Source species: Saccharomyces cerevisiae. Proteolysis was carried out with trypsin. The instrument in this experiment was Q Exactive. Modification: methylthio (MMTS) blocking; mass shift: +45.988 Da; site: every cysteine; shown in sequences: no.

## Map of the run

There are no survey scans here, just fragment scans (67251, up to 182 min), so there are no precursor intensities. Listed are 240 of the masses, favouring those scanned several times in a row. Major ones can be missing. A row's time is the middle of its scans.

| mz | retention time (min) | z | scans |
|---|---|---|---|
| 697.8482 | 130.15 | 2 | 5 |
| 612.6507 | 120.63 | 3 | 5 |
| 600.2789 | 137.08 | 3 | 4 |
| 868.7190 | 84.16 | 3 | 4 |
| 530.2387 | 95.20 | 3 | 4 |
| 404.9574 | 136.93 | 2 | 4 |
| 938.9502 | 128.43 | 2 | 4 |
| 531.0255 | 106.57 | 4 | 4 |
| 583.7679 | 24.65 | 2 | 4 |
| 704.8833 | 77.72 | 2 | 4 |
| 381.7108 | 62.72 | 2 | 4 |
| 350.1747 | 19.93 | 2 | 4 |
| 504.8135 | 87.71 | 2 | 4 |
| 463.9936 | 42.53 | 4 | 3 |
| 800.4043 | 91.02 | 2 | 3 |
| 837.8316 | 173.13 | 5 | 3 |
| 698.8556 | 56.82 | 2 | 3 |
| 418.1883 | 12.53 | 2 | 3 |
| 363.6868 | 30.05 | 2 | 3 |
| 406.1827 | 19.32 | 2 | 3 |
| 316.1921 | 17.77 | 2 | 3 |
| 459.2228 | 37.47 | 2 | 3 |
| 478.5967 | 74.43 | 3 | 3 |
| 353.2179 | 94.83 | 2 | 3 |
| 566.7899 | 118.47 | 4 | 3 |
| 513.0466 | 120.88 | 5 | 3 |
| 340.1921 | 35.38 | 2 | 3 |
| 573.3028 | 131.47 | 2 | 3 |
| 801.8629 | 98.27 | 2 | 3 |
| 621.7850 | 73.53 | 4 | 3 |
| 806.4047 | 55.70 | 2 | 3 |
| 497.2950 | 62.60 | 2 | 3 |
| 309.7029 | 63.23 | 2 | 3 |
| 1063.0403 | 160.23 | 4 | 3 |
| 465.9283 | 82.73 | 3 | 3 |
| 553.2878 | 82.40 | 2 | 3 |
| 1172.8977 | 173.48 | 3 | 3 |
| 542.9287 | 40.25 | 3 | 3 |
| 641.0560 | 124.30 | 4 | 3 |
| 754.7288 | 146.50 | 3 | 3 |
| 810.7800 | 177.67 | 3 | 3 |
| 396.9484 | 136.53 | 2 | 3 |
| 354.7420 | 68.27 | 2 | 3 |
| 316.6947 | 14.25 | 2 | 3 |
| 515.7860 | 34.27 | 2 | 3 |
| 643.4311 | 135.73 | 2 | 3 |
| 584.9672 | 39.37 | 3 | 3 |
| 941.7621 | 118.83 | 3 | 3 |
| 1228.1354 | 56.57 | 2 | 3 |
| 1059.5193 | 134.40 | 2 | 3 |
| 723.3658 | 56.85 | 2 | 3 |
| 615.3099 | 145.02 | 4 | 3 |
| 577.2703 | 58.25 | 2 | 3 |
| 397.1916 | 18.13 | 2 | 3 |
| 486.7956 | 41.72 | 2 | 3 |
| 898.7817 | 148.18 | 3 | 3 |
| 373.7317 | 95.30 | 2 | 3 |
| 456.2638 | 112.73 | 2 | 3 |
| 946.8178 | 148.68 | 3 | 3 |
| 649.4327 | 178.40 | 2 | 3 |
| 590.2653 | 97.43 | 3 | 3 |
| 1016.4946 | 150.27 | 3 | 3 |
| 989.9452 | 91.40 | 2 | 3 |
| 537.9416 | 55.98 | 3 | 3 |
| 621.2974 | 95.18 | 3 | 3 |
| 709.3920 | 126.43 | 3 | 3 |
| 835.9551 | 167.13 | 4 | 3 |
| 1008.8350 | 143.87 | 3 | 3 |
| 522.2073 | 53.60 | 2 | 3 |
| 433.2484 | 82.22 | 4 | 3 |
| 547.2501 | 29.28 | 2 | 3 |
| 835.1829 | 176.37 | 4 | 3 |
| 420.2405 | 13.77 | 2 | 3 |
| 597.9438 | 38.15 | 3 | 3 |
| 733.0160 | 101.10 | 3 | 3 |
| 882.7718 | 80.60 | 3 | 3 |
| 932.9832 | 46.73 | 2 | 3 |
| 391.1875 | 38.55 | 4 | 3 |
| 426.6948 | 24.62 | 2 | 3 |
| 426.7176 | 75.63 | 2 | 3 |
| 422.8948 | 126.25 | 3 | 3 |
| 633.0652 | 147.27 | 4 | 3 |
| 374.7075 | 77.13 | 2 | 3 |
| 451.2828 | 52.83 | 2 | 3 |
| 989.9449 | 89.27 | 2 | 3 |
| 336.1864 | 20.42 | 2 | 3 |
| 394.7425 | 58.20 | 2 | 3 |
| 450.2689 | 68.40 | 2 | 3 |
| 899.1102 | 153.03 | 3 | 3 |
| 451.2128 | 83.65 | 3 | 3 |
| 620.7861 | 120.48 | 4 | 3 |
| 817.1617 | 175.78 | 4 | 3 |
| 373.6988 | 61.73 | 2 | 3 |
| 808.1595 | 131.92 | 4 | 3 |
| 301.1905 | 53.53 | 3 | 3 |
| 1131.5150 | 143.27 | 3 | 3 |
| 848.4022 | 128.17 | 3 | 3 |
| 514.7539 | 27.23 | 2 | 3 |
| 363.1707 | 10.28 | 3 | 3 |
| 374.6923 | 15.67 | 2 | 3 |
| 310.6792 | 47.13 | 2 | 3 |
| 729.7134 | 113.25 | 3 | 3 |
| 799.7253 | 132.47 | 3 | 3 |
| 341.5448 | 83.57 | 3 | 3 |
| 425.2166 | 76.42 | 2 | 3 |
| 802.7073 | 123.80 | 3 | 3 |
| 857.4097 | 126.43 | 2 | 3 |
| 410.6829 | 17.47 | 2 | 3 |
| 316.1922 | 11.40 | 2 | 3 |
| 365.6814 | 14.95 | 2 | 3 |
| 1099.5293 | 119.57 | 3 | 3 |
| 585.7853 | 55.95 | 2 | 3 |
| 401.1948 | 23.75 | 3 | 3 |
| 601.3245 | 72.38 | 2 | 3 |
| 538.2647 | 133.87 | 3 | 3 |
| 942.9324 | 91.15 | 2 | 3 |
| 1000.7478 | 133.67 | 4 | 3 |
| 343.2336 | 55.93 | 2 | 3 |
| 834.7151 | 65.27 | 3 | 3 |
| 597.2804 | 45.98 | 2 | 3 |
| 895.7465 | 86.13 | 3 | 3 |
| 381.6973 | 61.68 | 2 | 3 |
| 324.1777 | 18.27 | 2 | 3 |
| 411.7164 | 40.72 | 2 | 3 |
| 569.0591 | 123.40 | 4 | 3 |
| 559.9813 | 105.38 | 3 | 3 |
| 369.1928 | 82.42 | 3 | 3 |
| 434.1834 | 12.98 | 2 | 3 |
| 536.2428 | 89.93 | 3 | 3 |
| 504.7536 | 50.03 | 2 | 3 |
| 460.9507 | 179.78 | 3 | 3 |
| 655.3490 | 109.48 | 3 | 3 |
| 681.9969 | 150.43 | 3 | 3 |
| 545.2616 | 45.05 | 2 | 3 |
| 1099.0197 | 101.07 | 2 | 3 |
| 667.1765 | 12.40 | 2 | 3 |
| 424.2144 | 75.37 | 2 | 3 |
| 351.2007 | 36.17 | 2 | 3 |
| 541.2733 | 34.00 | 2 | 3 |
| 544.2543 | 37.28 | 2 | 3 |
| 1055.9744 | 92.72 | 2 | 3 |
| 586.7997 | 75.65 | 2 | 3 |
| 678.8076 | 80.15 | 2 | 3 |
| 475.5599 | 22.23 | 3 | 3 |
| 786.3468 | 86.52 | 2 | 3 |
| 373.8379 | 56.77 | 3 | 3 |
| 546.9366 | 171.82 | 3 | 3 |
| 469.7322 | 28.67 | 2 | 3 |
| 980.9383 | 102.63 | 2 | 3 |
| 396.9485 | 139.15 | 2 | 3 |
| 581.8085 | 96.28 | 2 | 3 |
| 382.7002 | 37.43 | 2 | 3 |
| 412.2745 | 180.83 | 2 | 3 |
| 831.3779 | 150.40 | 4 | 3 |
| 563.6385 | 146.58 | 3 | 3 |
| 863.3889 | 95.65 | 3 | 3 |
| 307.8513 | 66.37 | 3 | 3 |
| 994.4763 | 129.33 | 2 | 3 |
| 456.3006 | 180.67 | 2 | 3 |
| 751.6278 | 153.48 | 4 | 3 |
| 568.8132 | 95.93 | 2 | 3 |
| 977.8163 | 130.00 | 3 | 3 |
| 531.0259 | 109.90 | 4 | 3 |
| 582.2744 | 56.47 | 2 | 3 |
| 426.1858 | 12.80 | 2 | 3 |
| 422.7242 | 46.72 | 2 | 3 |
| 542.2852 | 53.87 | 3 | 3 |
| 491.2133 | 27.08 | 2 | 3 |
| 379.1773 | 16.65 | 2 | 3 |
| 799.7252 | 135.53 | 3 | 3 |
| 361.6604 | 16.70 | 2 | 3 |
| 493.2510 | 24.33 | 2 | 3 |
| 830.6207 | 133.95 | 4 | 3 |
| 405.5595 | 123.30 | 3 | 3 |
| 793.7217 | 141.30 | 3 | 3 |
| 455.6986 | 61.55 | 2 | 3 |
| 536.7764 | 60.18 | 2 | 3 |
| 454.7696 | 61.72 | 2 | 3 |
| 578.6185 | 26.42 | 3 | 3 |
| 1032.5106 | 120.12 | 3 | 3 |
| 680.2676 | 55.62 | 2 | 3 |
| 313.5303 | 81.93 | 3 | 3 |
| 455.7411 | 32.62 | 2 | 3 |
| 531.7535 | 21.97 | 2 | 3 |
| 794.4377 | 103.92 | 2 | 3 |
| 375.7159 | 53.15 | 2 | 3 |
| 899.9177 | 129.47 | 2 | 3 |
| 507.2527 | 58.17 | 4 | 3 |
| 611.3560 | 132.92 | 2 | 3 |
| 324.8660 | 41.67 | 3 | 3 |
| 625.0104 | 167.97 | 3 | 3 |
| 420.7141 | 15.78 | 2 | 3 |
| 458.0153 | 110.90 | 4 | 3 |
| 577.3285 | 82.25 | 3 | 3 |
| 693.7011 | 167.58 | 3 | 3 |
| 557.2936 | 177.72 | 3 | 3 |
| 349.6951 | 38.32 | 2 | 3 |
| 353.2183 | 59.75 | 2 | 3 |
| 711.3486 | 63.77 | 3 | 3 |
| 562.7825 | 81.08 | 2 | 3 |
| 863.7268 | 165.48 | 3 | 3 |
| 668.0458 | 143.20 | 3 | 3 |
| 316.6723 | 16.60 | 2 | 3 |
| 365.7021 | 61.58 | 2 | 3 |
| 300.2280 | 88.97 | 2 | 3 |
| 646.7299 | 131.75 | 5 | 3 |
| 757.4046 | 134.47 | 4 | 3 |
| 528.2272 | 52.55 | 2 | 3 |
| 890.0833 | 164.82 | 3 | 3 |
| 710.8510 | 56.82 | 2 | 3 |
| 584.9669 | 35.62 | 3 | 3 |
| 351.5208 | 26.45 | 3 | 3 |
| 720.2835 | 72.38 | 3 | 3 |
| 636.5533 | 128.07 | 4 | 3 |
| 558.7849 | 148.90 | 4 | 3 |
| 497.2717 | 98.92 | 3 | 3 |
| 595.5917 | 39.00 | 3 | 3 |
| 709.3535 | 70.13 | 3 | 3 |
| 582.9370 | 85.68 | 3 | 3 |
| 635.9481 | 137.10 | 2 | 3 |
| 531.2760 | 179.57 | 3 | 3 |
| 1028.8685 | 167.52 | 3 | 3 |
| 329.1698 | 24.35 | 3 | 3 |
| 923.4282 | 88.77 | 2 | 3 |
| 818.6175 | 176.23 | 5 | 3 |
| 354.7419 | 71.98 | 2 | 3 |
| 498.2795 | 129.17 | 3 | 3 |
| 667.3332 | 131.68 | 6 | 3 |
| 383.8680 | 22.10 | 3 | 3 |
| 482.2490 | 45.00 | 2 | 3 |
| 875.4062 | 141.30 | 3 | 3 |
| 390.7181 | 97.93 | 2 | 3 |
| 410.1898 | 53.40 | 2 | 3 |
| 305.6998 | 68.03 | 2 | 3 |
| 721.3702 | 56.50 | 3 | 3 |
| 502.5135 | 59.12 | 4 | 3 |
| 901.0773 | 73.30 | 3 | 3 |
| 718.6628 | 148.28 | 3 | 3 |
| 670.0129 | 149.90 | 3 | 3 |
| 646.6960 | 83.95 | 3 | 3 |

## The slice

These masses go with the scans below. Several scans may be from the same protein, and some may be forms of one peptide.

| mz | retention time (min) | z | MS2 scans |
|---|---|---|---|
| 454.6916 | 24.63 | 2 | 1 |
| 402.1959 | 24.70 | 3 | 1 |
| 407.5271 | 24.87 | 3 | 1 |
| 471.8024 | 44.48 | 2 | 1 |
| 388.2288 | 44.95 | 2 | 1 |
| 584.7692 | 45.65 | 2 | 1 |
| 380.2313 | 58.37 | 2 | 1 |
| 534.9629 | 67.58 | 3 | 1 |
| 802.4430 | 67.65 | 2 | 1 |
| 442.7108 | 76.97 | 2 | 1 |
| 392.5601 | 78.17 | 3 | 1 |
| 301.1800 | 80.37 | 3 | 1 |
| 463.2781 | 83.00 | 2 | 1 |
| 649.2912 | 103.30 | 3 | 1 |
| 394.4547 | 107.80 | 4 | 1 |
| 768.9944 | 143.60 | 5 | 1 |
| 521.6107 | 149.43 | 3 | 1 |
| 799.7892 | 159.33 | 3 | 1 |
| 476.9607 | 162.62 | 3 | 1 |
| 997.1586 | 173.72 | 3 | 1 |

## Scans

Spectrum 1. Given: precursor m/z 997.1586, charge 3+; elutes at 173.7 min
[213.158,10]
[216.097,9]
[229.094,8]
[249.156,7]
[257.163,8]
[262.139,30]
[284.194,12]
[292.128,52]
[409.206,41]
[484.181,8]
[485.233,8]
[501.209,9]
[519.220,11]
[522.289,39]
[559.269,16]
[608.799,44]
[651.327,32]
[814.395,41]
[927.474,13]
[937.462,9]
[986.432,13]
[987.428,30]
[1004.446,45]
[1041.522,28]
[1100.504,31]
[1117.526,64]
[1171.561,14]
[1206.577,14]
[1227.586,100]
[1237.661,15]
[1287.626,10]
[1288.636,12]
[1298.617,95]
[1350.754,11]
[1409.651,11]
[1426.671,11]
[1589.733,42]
Rank 1: TATNMVNNSAIVAIYQAGENIYELFDK
Conf.: 99%
Peak assignments:
ion	m/z
y2	262.139
y3	409.206
y4	522.289
y5	651.327
y6	814.395
y7	927.474
y8	1041.522
y10	1227.586
y11	1298.617
y12	1426.671
y13	1589.733
b5	519.220
b10	1004.446
b11	1117.526
b13	1287.626
y12-NH3	1409.651
b5-H2O	501.209
b10-H2O	986.432
b10-NH3	987.428
b11-NH3	1100.504
int(IV)	213.158
int(TN)	216.097
int(NN)	229.094
int(AIV)	284.194
int(YQ)	292.128
b13 M+1	1288.636

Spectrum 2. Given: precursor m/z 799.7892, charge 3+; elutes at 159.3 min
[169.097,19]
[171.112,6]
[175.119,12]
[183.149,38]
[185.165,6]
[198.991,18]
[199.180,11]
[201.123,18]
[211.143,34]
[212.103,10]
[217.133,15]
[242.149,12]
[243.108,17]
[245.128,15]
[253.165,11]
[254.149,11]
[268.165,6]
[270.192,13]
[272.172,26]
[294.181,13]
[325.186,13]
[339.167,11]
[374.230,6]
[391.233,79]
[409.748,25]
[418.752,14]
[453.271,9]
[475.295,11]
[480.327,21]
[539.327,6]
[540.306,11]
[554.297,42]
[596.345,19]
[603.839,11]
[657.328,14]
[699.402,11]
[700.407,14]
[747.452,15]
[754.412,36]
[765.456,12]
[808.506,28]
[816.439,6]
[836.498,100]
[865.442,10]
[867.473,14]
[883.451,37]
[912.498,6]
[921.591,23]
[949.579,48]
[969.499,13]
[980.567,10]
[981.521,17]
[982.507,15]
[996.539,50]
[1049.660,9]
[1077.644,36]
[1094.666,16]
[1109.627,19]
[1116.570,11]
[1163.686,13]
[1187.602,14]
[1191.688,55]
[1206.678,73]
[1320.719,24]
Rank 1: LRPLPTSALQNPLIESIYPFK
Conf.: 99%
Peak assignments:
ion	m/z
y2	294.181
y3	391.233
y4	554.297
y6	754.412
y7	883.451
y8	996.539
y9	1109.627
y10	1206.678
y10²⁺	603.839
y11	1320.719
b2	270.192
b4	480.327
b7	765.456
b8	836.498
b8²⁺	418.752
b9	949.579
b9²⁺	475.295
b10	1077.644
b10²⁺	539.327
b11	1191.688
b11²⁺	596.345
y7-H2O	865.442
b2-NH3	253.165
b3-H2O²⁺	175.119
b7-H2O	747.452
b7-H2O²⁺	374.230
b8-H2O²⁺	409.748
a8	808.506
a9	921.591
a11	1163.686
int(PL-CO)	183.149
int(SI)	201.123
int(PL)	211.143
int(NP)	212.103
int(PF-CO)	217.133
int(LQ)	242.149
int(QN)	243.108
int(PF)	245.128
int(NPL)	325.186
int(PLIE)	453.271
int(PLIES)	540.306

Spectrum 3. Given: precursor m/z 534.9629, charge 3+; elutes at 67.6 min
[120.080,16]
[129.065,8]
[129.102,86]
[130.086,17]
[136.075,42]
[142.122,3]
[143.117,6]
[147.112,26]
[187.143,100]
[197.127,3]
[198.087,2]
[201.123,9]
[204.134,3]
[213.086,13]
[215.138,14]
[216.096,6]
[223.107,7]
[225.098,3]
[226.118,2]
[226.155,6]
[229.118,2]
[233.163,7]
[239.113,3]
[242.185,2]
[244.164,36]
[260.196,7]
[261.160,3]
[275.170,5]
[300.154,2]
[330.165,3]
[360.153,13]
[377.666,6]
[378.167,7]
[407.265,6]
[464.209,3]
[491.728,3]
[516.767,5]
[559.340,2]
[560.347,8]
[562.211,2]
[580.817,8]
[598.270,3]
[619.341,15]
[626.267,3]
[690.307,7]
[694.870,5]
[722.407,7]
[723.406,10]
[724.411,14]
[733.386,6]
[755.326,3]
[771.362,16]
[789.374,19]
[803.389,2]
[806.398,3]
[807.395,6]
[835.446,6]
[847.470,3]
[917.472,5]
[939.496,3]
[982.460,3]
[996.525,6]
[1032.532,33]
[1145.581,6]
Rank 1: TLDIKPGYEDKVPK
Conf.: 90%
Peak assignments:
ion	m/z
y1	147.112
y2	244.164
y9	1032.532
y9²⁺	516.767
y10²⁺	580.817
y12²⁺	694.870
b2	215.138
b3	330.165
y1-H2O	129.102
y1-NH3	130.086
y2-H2O	226.155
y8-H2O	917.472
b2-H2O	197.127
a2	187.143
int(LD-CO)	201.123
int(LD)	229.118
int(IK)	242.185
int(PGYED)	562.211
int(PGYEDK)	690.307
imm(Y)	136.075
Likely also present: YSHTHQLNPDFIK (3+, m/z 533.94): y2 260.196, y3 407.265, y5 619.341, b5 626.267, y6 733.386

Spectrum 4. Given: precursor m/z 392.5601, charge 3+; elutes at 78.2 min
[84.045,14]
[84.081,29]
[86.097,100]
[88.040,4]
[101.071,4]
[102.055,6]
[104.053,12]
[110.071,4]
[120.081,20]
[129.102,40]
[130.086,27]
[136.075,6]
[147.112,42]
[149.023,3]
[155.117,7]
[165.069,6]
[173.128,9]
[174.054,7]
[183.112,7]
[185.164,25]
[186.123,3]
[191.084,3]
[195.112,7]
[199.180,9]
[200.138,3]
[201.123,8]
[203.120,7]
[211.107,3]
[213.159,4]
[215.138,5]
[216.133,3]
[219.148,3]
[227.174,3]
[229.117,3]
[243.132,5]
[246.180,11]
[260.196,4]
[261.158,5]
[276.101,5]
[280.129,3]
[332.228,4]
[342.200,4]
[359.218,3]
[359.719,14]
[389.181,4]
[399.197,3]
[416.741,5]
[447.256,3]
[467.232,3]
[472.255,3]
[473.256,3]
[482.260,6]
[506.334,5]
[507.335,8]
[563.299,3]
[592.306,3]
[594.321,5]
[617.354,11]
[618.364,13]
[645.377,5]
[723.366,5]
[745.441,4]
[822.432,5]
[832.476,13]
Rank 1: LVMSKEDLLK
Conf.: 99%
Peak assignments:
ion	m/z
y1	147.112
y2	260.196
y5	617.354
y6	745.441
y7	832.476
y7²⁺	416.741
y8²⁺	482.260
b2	213.159
y1-H2O	129.102
y1-NH3	130.086
y8-H2O²⁺	473.256
a2	185.164
int(LL-CO)	199.180
int(DL-CO)	201.123
int(SK)	216.133
int(LL)	227.174
int(DL)	229.117
int(DLL)	342.200
imm(E-H2O)	84.045
imm(K-NH3)	84.081
imm(L/I)	86.097
imm(D)	88.040
imm(E)	102.055
imm(M)	104.053

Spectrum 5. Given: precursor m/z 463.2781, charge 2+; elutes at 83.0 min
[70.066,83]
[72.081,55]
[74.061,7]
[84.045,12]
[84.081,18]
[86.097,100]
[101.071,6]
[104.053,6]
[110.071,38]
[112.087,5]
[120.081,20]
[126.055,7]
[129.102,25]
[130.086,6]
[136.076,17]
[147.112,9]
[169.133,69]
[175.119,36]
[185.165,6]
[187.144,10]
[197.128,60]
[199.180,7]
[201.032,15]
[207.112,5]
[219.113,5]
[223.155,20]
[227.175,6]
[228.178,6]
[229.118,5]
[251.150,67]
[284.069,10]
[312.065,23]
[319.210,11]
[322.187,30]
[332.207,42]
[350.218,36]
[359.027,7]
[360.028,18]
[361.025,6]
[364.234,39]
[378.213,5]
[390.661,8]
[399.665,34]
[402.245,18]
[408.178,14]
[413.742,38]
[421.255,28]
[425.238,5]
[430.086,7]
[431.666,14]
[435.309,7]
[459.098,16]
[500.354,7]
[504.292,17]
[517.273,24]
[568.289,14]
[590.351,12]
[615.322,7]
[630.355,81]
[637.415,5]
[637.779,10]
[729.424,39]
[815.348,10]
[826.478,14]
Rank 1: VPVIDLNR
Conf.: 99%
Peak assignments:
ion	m/z
y1	175.119
y3	402.245
y4	517.273
y5	630.355
y6	729.424
y7	826.478
y7²⁺	413.742
b2	197.128
a2	169.133
int(ID)	229.118
int(PVID)	425.238
imm(P)	70.066
imm(V)	72.081
imm(L/I)	86.097
imm(R-NH3)	112.087

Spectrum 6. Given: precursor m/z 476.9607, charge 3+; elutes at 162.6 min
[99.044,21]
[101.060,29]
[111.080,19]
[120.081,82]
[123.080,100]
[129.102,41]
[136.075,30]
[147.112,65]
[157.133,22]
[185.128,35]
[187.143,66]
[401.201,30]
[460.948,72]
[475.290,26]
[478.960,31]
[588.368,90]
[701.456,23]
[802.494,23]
Rank 1: TDIALLTIINTIK
Conf.: 99%
Peak assignments:
ion	m/z
y1	147.112
y4	475.290
y5	588.368
y6	701.456
y7	802.494
b4	401.201
y1-H2O	129.102

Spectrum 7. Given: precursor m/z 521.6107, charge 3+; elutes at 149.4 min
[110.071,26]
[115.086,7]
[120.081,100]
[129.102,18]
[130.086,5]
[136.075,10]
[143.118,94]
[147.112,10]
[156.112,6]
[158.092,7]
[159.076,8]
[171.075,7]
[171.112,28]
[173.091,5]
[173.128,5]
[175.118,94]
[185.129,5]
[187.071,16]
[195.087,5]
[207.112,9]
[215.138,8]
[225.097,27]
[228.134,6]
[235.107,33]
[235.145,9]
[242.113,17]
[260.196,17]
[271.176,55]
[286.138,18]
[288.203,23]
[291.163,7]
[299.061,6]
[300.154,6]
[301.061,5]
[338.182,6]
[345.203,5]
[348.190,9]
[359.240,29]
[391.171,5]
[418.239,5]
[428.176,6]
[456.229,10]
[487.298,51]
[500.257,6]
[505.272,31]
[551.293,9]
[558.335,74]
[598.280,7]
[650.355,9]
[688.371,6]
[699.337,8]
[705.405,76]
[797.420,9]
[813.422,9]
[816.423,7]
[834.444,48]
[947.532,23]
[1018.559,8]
Rank 1: GLDASTALEFAQAIR
Conf.: 99%
Peak assignments:
ion	m/z
y1	175.118
y2	288.203
y3	359.240
y4	487.298
y5	558.335
y6	705.405
y7	834.444
y8	947.532
y9	1018.559
b2	171.112
b3	286.138
y1-NH3	158.092
y2-NH3	271.176
y6-NH3	688.371
b7-H2O	598.280
a2	143.118
int(AS)	159.076
int(TA)	173.091
int(AL)	185.129
int(DA)	187.071
int(LDA)	300.154
imm(F)	120.081

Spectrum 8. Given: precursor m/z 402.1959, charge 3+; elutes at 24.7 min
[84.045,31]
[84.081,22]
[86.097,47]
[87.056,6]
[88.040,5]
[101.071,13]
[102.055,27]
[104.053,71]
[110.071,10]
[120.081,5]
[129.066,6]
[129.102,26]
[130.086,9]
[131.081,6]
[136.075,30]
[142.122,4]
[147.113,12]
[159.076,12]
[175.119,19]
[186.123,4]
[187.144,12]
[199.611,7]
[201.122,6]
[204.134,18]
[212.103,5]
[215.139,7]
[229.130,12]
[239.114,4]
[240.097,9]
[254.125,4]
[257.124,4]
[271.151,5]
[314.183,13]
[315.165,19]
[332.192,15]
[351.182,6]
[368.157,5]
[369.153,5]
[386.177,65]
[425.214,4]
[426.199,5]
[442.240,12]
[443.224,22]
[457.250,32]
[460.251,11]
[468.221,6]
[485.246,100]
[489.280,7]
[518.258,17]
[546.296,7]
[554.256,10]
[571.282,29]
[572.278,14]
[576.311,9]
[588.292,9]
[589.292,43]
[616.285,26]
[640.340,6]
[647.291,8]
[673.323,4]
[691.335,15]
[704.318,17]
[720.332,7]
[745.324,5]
Rank 1: NRDVMEQQGK
Conf.: 99%
Peak assignments:
ion	m/z
y1	147.113
y2	204.134
y3	332.192
y4	460.251
y5	589.292
y6	720.332
b2	271.151
b3	386.177
b4	485.246
b5	616.285
b6	745.324
y1-H2O	129.102
y1-NH3	130.086
y2-H2O	186.123
y3-H2O	314.183
y3-NH3	315.165
y4-H2O	442.240
y4-NH3	443.224
y5-H2O	571.282
b2-NH3	254.125
b3-NH3	369.153
b4-NH3	468.221
a1	87.056
a4	457.250
a5	588.292
int(QQ-CO)	229.130
int(QQ)	257.124
imm(E-H2O)	84.045
imm(K-NH3)	84.081
imm(D)	88.040
imm(Q)	101.071
imm(E)	102.055
imm(M)	104.053

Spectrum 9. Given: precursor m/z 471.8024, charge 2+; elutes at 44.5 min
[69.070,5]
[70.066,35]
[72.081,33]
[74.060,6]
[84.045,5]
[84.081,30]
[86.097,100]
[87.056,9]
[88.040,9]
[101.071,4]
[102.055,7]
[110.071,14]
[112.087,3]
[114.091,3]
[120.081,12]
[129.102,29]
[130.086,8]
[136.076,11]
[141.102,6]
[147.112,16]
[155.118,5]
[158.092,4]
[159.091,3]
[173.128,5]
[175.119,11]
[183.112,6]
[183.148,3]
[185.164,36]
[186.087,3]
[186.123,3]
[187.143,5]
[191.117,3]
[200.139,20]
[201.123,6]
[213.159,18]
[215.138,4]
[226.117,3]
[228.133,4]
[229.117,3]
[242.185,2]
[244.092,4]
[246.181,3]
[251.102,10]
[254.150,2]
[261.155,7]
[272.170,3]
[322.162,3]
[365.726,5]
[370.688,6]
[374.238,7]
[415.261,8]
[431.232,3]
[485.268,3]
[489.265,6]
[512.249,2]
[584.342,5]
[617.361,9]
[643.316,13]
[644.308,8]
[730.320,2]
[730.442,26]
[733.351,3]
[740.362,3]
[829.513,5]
Rank 1: IVLKDGAVK
Conf.: 99%
Peak assignments:
ion	m/z
y1	147.112
y2	246.181
y4	374.238
y5	489.265
y6	617.361
y7	730.442
y7²⁺	365.726
y8	829.513
y8²⁺	415.261
b2	213.159
y1-H2O	129.102
y1-NH3	130.086
a2	185.164
int(GAV)	228.133
int(LK)	242.185
int(DGA)	244.092
imm(V)	72.081
imm(K-NH3)	84.081
imm(L/I)	86.097
imm(D)	88.040

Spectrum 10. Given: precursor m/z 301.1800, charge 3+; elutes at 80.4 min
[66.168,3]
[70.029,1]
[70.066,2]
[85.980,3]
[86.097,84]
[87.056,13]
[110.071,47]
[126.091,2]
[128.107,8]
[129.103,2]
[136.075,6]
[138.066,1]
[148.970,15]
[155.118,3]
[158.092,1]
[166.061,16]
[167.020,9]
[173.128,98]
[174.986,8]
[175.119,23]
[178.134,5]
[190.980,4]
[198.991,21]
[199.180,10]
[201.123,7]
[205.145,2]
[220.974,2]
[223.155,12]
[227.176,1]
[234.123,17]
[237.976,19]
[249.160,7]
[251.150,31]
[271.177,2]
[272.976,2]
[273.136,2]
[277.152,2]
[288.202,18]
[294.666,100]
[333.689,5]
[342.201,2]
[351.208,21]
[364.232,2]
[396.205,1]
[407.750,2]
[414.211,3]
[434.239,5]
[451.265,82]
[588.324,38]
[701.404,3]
Rank 1: SLLHYLR
Conf.: 99%
Peak assignments:
ion	m/z
y1	175.119
y2	288.202
y4	588.324
y4²⁺	294.666
y5	701.404
y5²⁺	351.208
y6²⁺	407.750
b2	201.123
b4	451.265
y1-NH3	158.092
y2-NH3	271.177
y3-NH3	434.239
a2	173.128
int(LL-CO)	199.180
int(LH-CO)	223.155
int(LL)	227.176
int(YL-CO)	249.160
int(LH)	251.150
int(YL)	277.152
int(LLH)	364.232
int(LHY)	414.211
imm(L/I)	86.097
imm(H)	110.071
imm(Y)	136.075

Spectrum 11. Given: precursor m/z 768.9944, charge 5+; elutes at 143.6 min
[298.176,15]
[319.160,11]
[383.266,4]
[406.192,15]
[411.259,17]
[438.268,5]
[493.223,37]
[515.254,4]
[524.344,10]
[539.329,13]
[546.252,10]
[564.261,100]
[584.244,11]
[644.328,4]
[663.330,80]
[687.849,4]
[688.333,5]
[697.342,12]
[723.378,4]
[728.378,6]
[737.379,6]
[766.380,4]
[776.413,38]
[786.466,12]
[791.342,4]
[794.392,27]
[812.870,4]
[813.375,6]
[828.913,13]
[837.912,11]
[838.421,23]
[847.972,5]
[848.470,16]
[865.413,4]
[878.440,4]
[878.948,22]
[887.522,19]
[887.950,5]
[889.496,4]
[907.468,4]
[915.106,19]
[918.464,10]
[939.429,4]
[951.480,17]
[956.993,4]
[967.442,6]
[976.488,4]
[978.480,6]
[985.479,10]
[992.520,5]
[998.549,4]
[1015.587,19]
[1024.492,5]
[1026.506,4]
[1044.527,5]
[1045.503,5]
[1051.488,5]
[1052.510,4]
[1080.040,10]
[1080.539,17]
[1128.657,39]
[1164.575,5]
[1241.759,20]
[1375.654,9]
Rank 1: WSQIAVHAVHSASVNSVQWAPHEYGPLLLVASSDGK
Conf.: 90%
Peak assignments:
ion	m/z
y3	319.160
y4	406.192
y5	493.223
y6	564.261
y7	663.330
y8	776.413
y9	889.496
b4	515.254
b9	992.520
b12²⁺	644.328
b13²⁺	687.849
b14²⁺	737.379
b15²⁺	794.392
b16²⁺	837.912
b18²⁺	951.480
b19²⁺	1044.527
b20²⁺	1080.040
y6-H2O	546.252
b14-H2O²⁺	728.378
b16-H2O²⁺	828.913
b17-H2O²⁺	878.440
b17-NH3²⁺	878.948
int(PHEYG)	584.244
b20²⁺ M+1	1080.539

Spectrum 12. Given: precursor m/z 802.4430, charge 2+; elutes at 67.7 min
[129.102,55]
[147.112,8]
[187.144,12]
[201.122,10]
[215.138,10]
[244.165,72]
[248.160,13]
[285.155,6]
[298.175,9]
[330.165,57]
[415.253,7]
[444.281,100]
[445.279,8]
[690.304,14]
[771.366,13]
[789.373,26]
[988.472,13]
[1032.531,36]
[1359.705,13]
Rank 1: TLDIKPGYEDKVPK via the M+1 peak
Conf.: 90%
Peak assignments:
ion	m/z
y1	147.112
y2	244.165
y9	1032.531
b2	215.138
b3	330.165
b12	1359.705
y1-H2O	129.102
a2	187.144
int(PGYEDK)	690.304

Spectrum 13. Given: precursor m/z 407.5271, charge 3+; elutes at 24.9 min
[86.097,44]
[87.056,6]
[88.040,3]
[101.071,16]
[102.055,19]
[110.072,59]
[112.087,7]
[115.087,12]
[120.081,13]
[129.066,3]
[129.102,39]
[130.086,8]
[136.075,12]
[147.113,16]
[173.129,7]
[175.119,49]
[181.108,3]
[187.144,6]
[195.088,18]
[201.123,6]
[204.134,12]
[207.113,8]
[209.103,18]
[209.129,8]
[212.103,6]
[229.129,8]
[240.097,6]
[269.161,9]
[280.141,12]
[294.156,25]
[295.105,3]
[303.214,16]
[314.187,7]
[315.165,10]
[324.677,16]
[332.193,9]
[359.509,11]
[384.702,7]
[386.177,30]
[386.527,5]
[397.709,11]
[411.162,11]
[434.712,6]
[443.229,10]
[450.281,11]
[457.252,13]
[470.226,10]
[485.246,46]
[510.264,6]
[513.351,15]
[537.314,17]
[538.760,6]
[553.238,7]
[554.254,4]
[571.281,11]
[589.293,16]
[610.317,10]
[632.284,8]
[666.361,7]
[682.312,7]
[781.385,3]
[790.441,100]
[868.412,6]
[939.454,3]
Relative to scan 8, the neutral mass is about 15.99 Da heavier. The peaks in common include scan 8's b3, b4, y1, y2, y3 and y5. Shifted by that mass: scan 8's b5 to 632.284.
Rank 1: NRDVM[+15.9949]EQQGK
Conf.: 99%
Peak assignments:
ion	m/z
y1	147.113
y2	204.134
y3	332.193
y5	589.293
b3	386.177
b4	485.246
b5	632.284
y1-H2O	129.102
y1-NH3	130.086
y3-NH3	315.165
y4-NH3	443.229
y5-H2O	571.281
a1	87.056
a4	457.252
imm(D)	88.040
imm(Q)	101.071
imm(E)	102.055
imm(R-NH3)	112.087
Likely also present: AAHASDESFKR (3+, m/z 406.87): y1 175.119, b3 280.141, y2 303.214, y3 450.281, y4 537.314, b6 553.238, y5 666.361, y6 781.385, y7 868.412, y8 939.454

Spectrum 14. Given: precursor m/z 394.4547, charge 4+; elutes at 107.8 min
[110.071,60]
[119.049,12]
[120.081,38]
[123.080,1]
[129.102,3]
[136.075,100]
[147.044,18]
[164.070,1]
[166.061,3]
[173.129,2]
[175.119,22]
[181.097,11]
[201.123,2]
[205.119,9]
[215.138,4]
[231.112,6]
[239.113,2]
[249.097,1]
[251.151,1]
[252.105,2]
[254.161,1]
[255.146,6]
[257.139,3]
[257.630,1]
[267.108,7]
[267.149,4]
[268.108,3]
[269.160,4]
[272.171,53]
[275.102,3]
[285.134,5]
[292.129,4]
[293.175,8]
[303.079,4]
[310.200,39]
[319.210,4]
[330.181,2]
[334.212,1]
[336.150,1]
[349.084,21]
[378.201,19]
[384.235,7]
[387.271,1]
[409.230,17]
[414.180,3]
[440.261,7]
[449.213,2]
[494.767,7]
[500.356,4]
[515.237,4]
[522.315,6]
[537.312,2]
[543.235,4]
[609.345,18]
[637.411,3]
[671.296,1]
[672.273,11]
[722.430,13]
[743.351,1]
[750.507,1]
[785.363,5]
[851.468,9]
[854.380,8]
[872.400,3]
Rank 1: YQFFHELSLHPR via the M+1 peak
Conf.: 99%
Peak assignments:
ion	m/z
y1	175.119
y2	272.171
y3	409.230
y3²⁺	205.119
y4	522.315
y5	609.345
y6	722.430
y7	851.468
y8²⁺	494.767
y8³⁺	330.181
b2	292.129
y2-H2O	254.161
y2-NH3	255.146
b2-NH3	275.102
int(LS-CO)	173.129
int(LS)	201.123
int(HE-CO)	239.113
int(HE-H2O)	249.097
int(LH)	251.151
int(FH-CO)	257.139
int(HE)	267.108
int(FH)	285.134
imm(H)	110.071
imm(F)	120.081
imm(Y)	136.075

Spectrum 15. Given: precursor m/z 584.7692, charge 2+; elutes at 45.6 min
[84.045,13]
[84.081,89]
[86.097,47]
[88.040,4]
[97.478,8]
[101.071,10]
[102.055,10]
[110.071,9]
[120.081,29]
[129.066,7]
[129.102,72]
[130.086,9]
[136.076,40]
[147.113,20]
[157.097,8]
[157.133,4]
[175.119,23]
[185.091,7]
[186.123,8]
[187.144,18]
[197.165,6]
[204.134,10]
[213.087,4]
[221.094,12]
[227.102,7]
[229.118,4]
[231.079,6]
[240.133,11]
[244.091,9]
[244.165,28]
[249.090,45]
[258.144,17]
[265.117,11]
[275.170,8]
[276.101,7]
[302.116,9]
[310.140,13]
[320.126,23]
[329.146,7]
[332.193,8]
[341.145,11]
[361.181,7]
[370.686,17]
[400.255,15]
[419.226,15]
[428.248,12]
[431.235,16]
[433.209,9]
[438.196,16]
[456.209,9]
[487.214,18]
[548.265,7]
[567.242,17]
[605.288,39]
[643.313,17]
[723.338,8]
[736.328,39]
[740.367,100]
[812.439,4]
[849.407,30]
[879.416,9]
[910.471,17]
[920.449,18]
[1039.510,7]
Rank 1: M[+15.9949]TALMGESGAGK
Conf.: 99%
Peak assignments:
ion	m/z
y1	147.113
y2	204.134
y3	275.170
y4	332.193
y5	419.226
y6	548.265
y7	605.288
y8	736.328
y9	849.407
y10	920.449
b2	249.090
b3	320.126
b4	433.209
y1-H2O	129.102
y1-NH3	130.086
y2-H2O	186.123
y3-NH3	258.144
b2-CH4SO	185.091
b2-H2O	231.079
b3-H2O	302.116
a2	221.094
imm(E-H2O)	84.045
imm(K-NH3)	84.081
imm(L/I)	86.097
imm(E)	102.055

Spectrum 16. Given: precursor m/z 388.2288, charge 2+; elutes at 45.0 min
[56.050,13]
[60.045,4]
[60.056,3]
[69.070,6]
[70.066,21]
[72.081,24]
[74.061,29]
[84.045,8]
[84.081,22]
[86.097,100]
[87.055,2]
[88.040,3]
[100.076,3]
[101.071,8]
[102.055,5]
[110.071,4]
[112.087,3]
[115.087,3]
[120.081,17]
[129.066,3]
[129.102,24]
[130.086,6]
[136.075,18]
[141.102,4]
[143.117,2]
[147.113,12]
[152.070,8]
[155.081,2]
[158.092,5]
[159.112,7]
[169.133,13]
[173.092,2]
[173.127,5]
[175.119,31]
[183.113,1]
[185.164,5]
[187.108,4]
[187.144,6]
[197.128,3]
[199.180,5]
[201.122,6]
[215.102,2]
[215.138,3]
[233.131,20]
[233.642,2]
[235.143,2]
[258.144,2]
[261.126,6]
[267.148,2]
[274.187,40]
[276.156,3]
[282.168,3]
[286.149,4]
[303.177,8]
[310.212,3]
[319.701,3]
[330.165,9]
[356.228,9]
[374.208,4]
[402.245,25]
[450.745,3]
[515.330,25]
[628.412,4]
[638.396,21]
Rank 1: M[+15.9949]IVVAAR
Conf.: 90%
Peak assignments:
ion	m/z
y1	175.119
y5	515.330
y6	628.412
b2	261.126
y1-NH3	158.092
b2-CH4SO	197.128
a2	233.131
precursor-CH4SO²⁺	356.228
imm(V)	72.081
imm(L/I)	86.097
imm(R-NH3)	112.087

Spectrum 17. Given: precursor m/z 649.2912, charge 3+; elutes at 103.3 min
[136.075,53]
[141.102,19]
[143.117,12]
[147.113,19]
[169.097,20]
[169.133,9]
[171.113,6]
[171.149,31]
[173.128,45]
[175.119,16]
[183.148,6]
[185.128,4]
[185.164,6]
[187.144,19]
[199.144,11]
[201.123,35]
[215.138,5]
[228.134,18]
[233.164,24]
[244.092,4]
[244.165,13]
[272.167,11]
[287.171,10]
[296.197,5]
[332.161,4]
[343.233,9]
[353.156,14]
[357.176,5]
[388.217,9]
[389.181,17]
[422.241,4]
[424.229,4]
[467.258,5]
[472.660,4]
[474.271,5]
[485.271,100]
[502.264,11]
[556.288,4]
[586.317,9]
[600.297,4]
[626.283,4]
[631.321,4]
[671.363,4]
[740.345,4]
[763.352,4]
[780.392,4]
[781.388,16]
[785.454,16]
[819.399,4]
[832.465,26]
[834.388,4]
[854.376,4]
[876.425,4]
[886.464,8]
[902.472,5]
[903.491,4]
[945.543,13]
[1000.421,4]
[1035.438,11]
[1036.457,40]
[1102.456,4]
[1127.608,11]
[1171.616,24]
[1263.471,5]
Rank 1: VVCNPHEYNIMDPPSGK
Conf.: 90%
Peak assignments:
ion	m/z
y1	147.113
y4	388.217
y5	485.271
y6	600.297
b2	199.144
b9	1102.456
y5-H2O	467.258
a2	171.149
imm(Y)	136.075

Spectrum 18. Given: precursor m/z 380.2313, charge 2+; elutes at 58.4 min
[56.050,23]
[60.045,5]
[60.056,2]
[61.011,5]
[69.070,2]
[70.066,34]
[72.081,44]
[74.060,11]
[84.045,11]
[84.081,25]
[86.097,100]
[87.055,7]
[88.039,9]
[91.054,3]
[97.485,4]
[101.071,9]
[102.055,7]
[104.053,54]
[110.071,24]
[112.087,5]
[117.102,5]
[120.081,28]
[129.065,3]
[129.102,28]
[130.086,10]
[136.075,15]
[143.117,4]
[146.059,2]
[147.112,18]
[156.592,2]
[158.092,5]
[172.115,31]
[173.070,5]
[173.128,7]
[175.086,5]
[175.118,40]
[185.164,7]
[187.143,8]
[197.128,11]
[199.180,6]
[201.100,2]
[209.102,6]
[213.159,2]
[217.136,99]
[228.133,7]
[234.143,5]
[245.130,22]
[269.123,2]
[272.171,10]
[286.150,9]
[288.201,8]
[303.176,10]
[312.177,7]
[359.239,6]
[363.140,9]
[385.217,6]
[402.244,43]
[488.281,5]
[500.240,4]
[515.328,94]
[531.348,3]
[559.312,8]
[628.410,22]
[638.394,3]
Relative to scan 16, this peptide measures about 16.00 Da lighter. Shared peaks include scan 16's y1, y5 and y6. Shifted by that mass: that scan's b2 to 245.130.
Rank 1: MIVVAAR
Conf.: 65%
Peak assignments:
ion	m/z
y1	175.118
y5	515.328
y6	628.410
b2	245.130
y1-NH3	158.092
a2	217.136
int(IV-CO)	185.164
int(IV)	213.159
imm(V)	72.081
imm(L/I)	86.097
imm(M)	104.053
imm(R-NH3)	112.087

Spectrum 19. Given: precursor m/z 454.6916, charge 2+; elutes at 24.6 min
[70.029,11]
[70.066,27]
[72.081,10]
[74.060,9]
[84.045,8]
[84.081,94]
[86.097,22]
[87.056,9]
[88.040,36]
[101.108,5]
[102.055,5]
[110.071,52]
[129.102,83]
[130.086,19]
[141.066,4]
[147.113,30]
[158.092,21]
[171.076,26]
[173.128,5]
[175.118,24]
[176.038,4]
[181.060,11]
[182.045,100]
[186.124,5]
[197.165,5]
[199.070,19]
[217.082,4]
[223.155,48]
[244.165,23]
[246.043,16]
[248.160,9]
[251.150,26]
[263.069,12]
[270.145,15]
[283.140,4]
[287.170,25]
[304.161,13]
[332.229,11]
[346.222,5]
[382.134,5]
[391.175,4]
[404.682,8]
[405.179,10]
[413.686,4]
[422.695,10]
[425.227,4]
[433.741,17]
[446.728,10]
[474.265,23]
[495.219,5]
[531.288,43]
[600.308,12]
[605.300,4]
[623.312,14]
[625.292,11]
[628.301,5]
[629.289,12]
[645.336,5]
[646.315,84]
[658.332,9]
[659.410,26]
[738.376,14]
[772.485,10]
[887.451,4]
Rank 1: no reliable match

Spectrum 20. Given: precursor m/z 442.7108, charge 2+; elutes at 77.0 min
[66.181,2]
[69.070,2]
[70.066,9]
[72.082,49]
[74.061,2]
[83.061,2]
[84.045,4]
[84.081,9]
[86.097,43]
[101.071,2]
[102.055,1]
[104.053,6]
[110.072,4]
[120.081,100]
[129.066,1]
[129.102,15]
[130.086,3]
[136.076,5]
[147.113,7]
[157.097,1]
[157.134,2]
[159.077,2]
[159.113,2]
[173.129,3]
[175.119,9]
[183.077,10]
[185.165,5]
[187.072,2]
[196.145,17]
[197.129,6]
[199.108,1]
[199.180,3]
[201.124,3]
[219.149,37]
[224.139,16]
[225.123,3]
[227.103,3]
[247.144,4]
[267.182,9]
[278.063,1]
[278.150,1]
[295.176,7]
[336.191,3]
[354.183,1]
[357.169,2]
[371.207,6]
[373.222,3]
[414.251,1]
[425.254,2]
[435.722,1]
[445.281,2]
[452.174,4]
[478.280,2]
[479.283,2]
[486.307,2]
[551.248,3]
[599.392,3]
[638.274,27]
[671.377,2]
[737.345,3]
Rank 1: FVSVCQR
Conf.: 95%
Peak assignments:
ion	m/z
y1	175.119
y3	452.174
y4	551.248
y5	638.274
y6	737.345
b2	247.144
a2	219.149
int(CQ)	278.063
imm(V)	72.082
imm(Q-NH3)	84.045
imm(Q)	101.071
imm(F)	120.081

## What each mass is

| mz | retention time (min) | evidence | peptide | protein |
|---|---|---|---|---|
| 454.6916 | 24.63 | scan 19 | unknown | - |
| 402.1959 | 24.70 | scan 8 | NRDVMEQQGK | THS1 |
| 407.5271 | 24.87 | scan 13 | NRDVM[+15.9949]EQQGK | THS1 |
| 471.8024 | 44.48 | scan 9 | IVLKDGAVK | THS1 |
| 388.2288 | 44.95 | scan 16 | M[+15.9949]IVVAAR | SLH1 |
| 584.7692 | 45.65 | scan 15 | M[+15.9949]TALMGESGAGK | PDR12 (or a close relative) |
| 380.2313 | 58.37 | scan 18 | MIVVAAR (uncertain) | SLH1, if the peptide is right |
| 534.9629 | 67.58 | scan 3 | TLDIKPGYEDKVPK | PDR12 |
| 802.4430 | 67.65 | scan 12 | TLDIKPGYEDKVPK via the M+1 peak | PDR12 |
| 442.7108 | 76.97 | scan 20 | FVSVCQR | SLH1 |
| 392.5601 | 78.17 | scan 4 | LVMSKEDLLK | THS1 |
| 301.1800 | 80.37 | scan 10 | SLLHYLR | PDR12 |
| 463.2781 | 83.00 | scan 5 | VPVIDLNR | TAH11 |
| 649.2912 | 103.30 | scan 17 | VVCNPHEYNIMDPPSGK | PDR12 |
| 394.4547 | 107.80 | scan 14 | YQFFHELSLHPR via the M+1 peak | RSC6 |
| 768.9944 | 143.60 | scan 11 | WSQIAVHAVHSASVNSVQWAPHEYGPLLLVASSDGK | SEC13 |
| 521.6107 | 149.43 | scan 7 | GLDASTALEFAQAIR | PDR12 |
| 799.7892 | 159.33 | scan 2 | LRPLPTSALQNPLIESIYPFK | SLH1 |
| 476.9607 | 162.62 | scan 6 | TDIALLTIINTIK | SLH1 |
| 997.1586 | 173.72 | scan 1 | TATNMVNNSAIVAIYQAGENIYELFDK | PDR12 |

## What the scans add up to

- Scans 1, 3, 7, 10, 12, 15 and 17: 6 peptides of ATP-dependent permease PDR12 (PDR12, Q02785). These scans cover residues 93-99, 325-366, 416-429, 873-884 and 1377-1393 of its 1511 residues. 1 of the peptides could also come from a close relative.
- Scans 2, 6, 16 and 20: 4 peptides of RQC trigger complex helicase SLH1 (SLH1, P53327). These scans cover residues 317-329, 770-776, 1118-1138 and 1850-1856 of its 1967 residues. Scan 18 may belong here too.
- Scans 4, 8, 9 and 13: 3 peptides of Threonine--tRNA ligase, cytoplasmic (THS1, P04801). These scans cover residues 77-85, 225-234 and 698-707 of its 734 residues.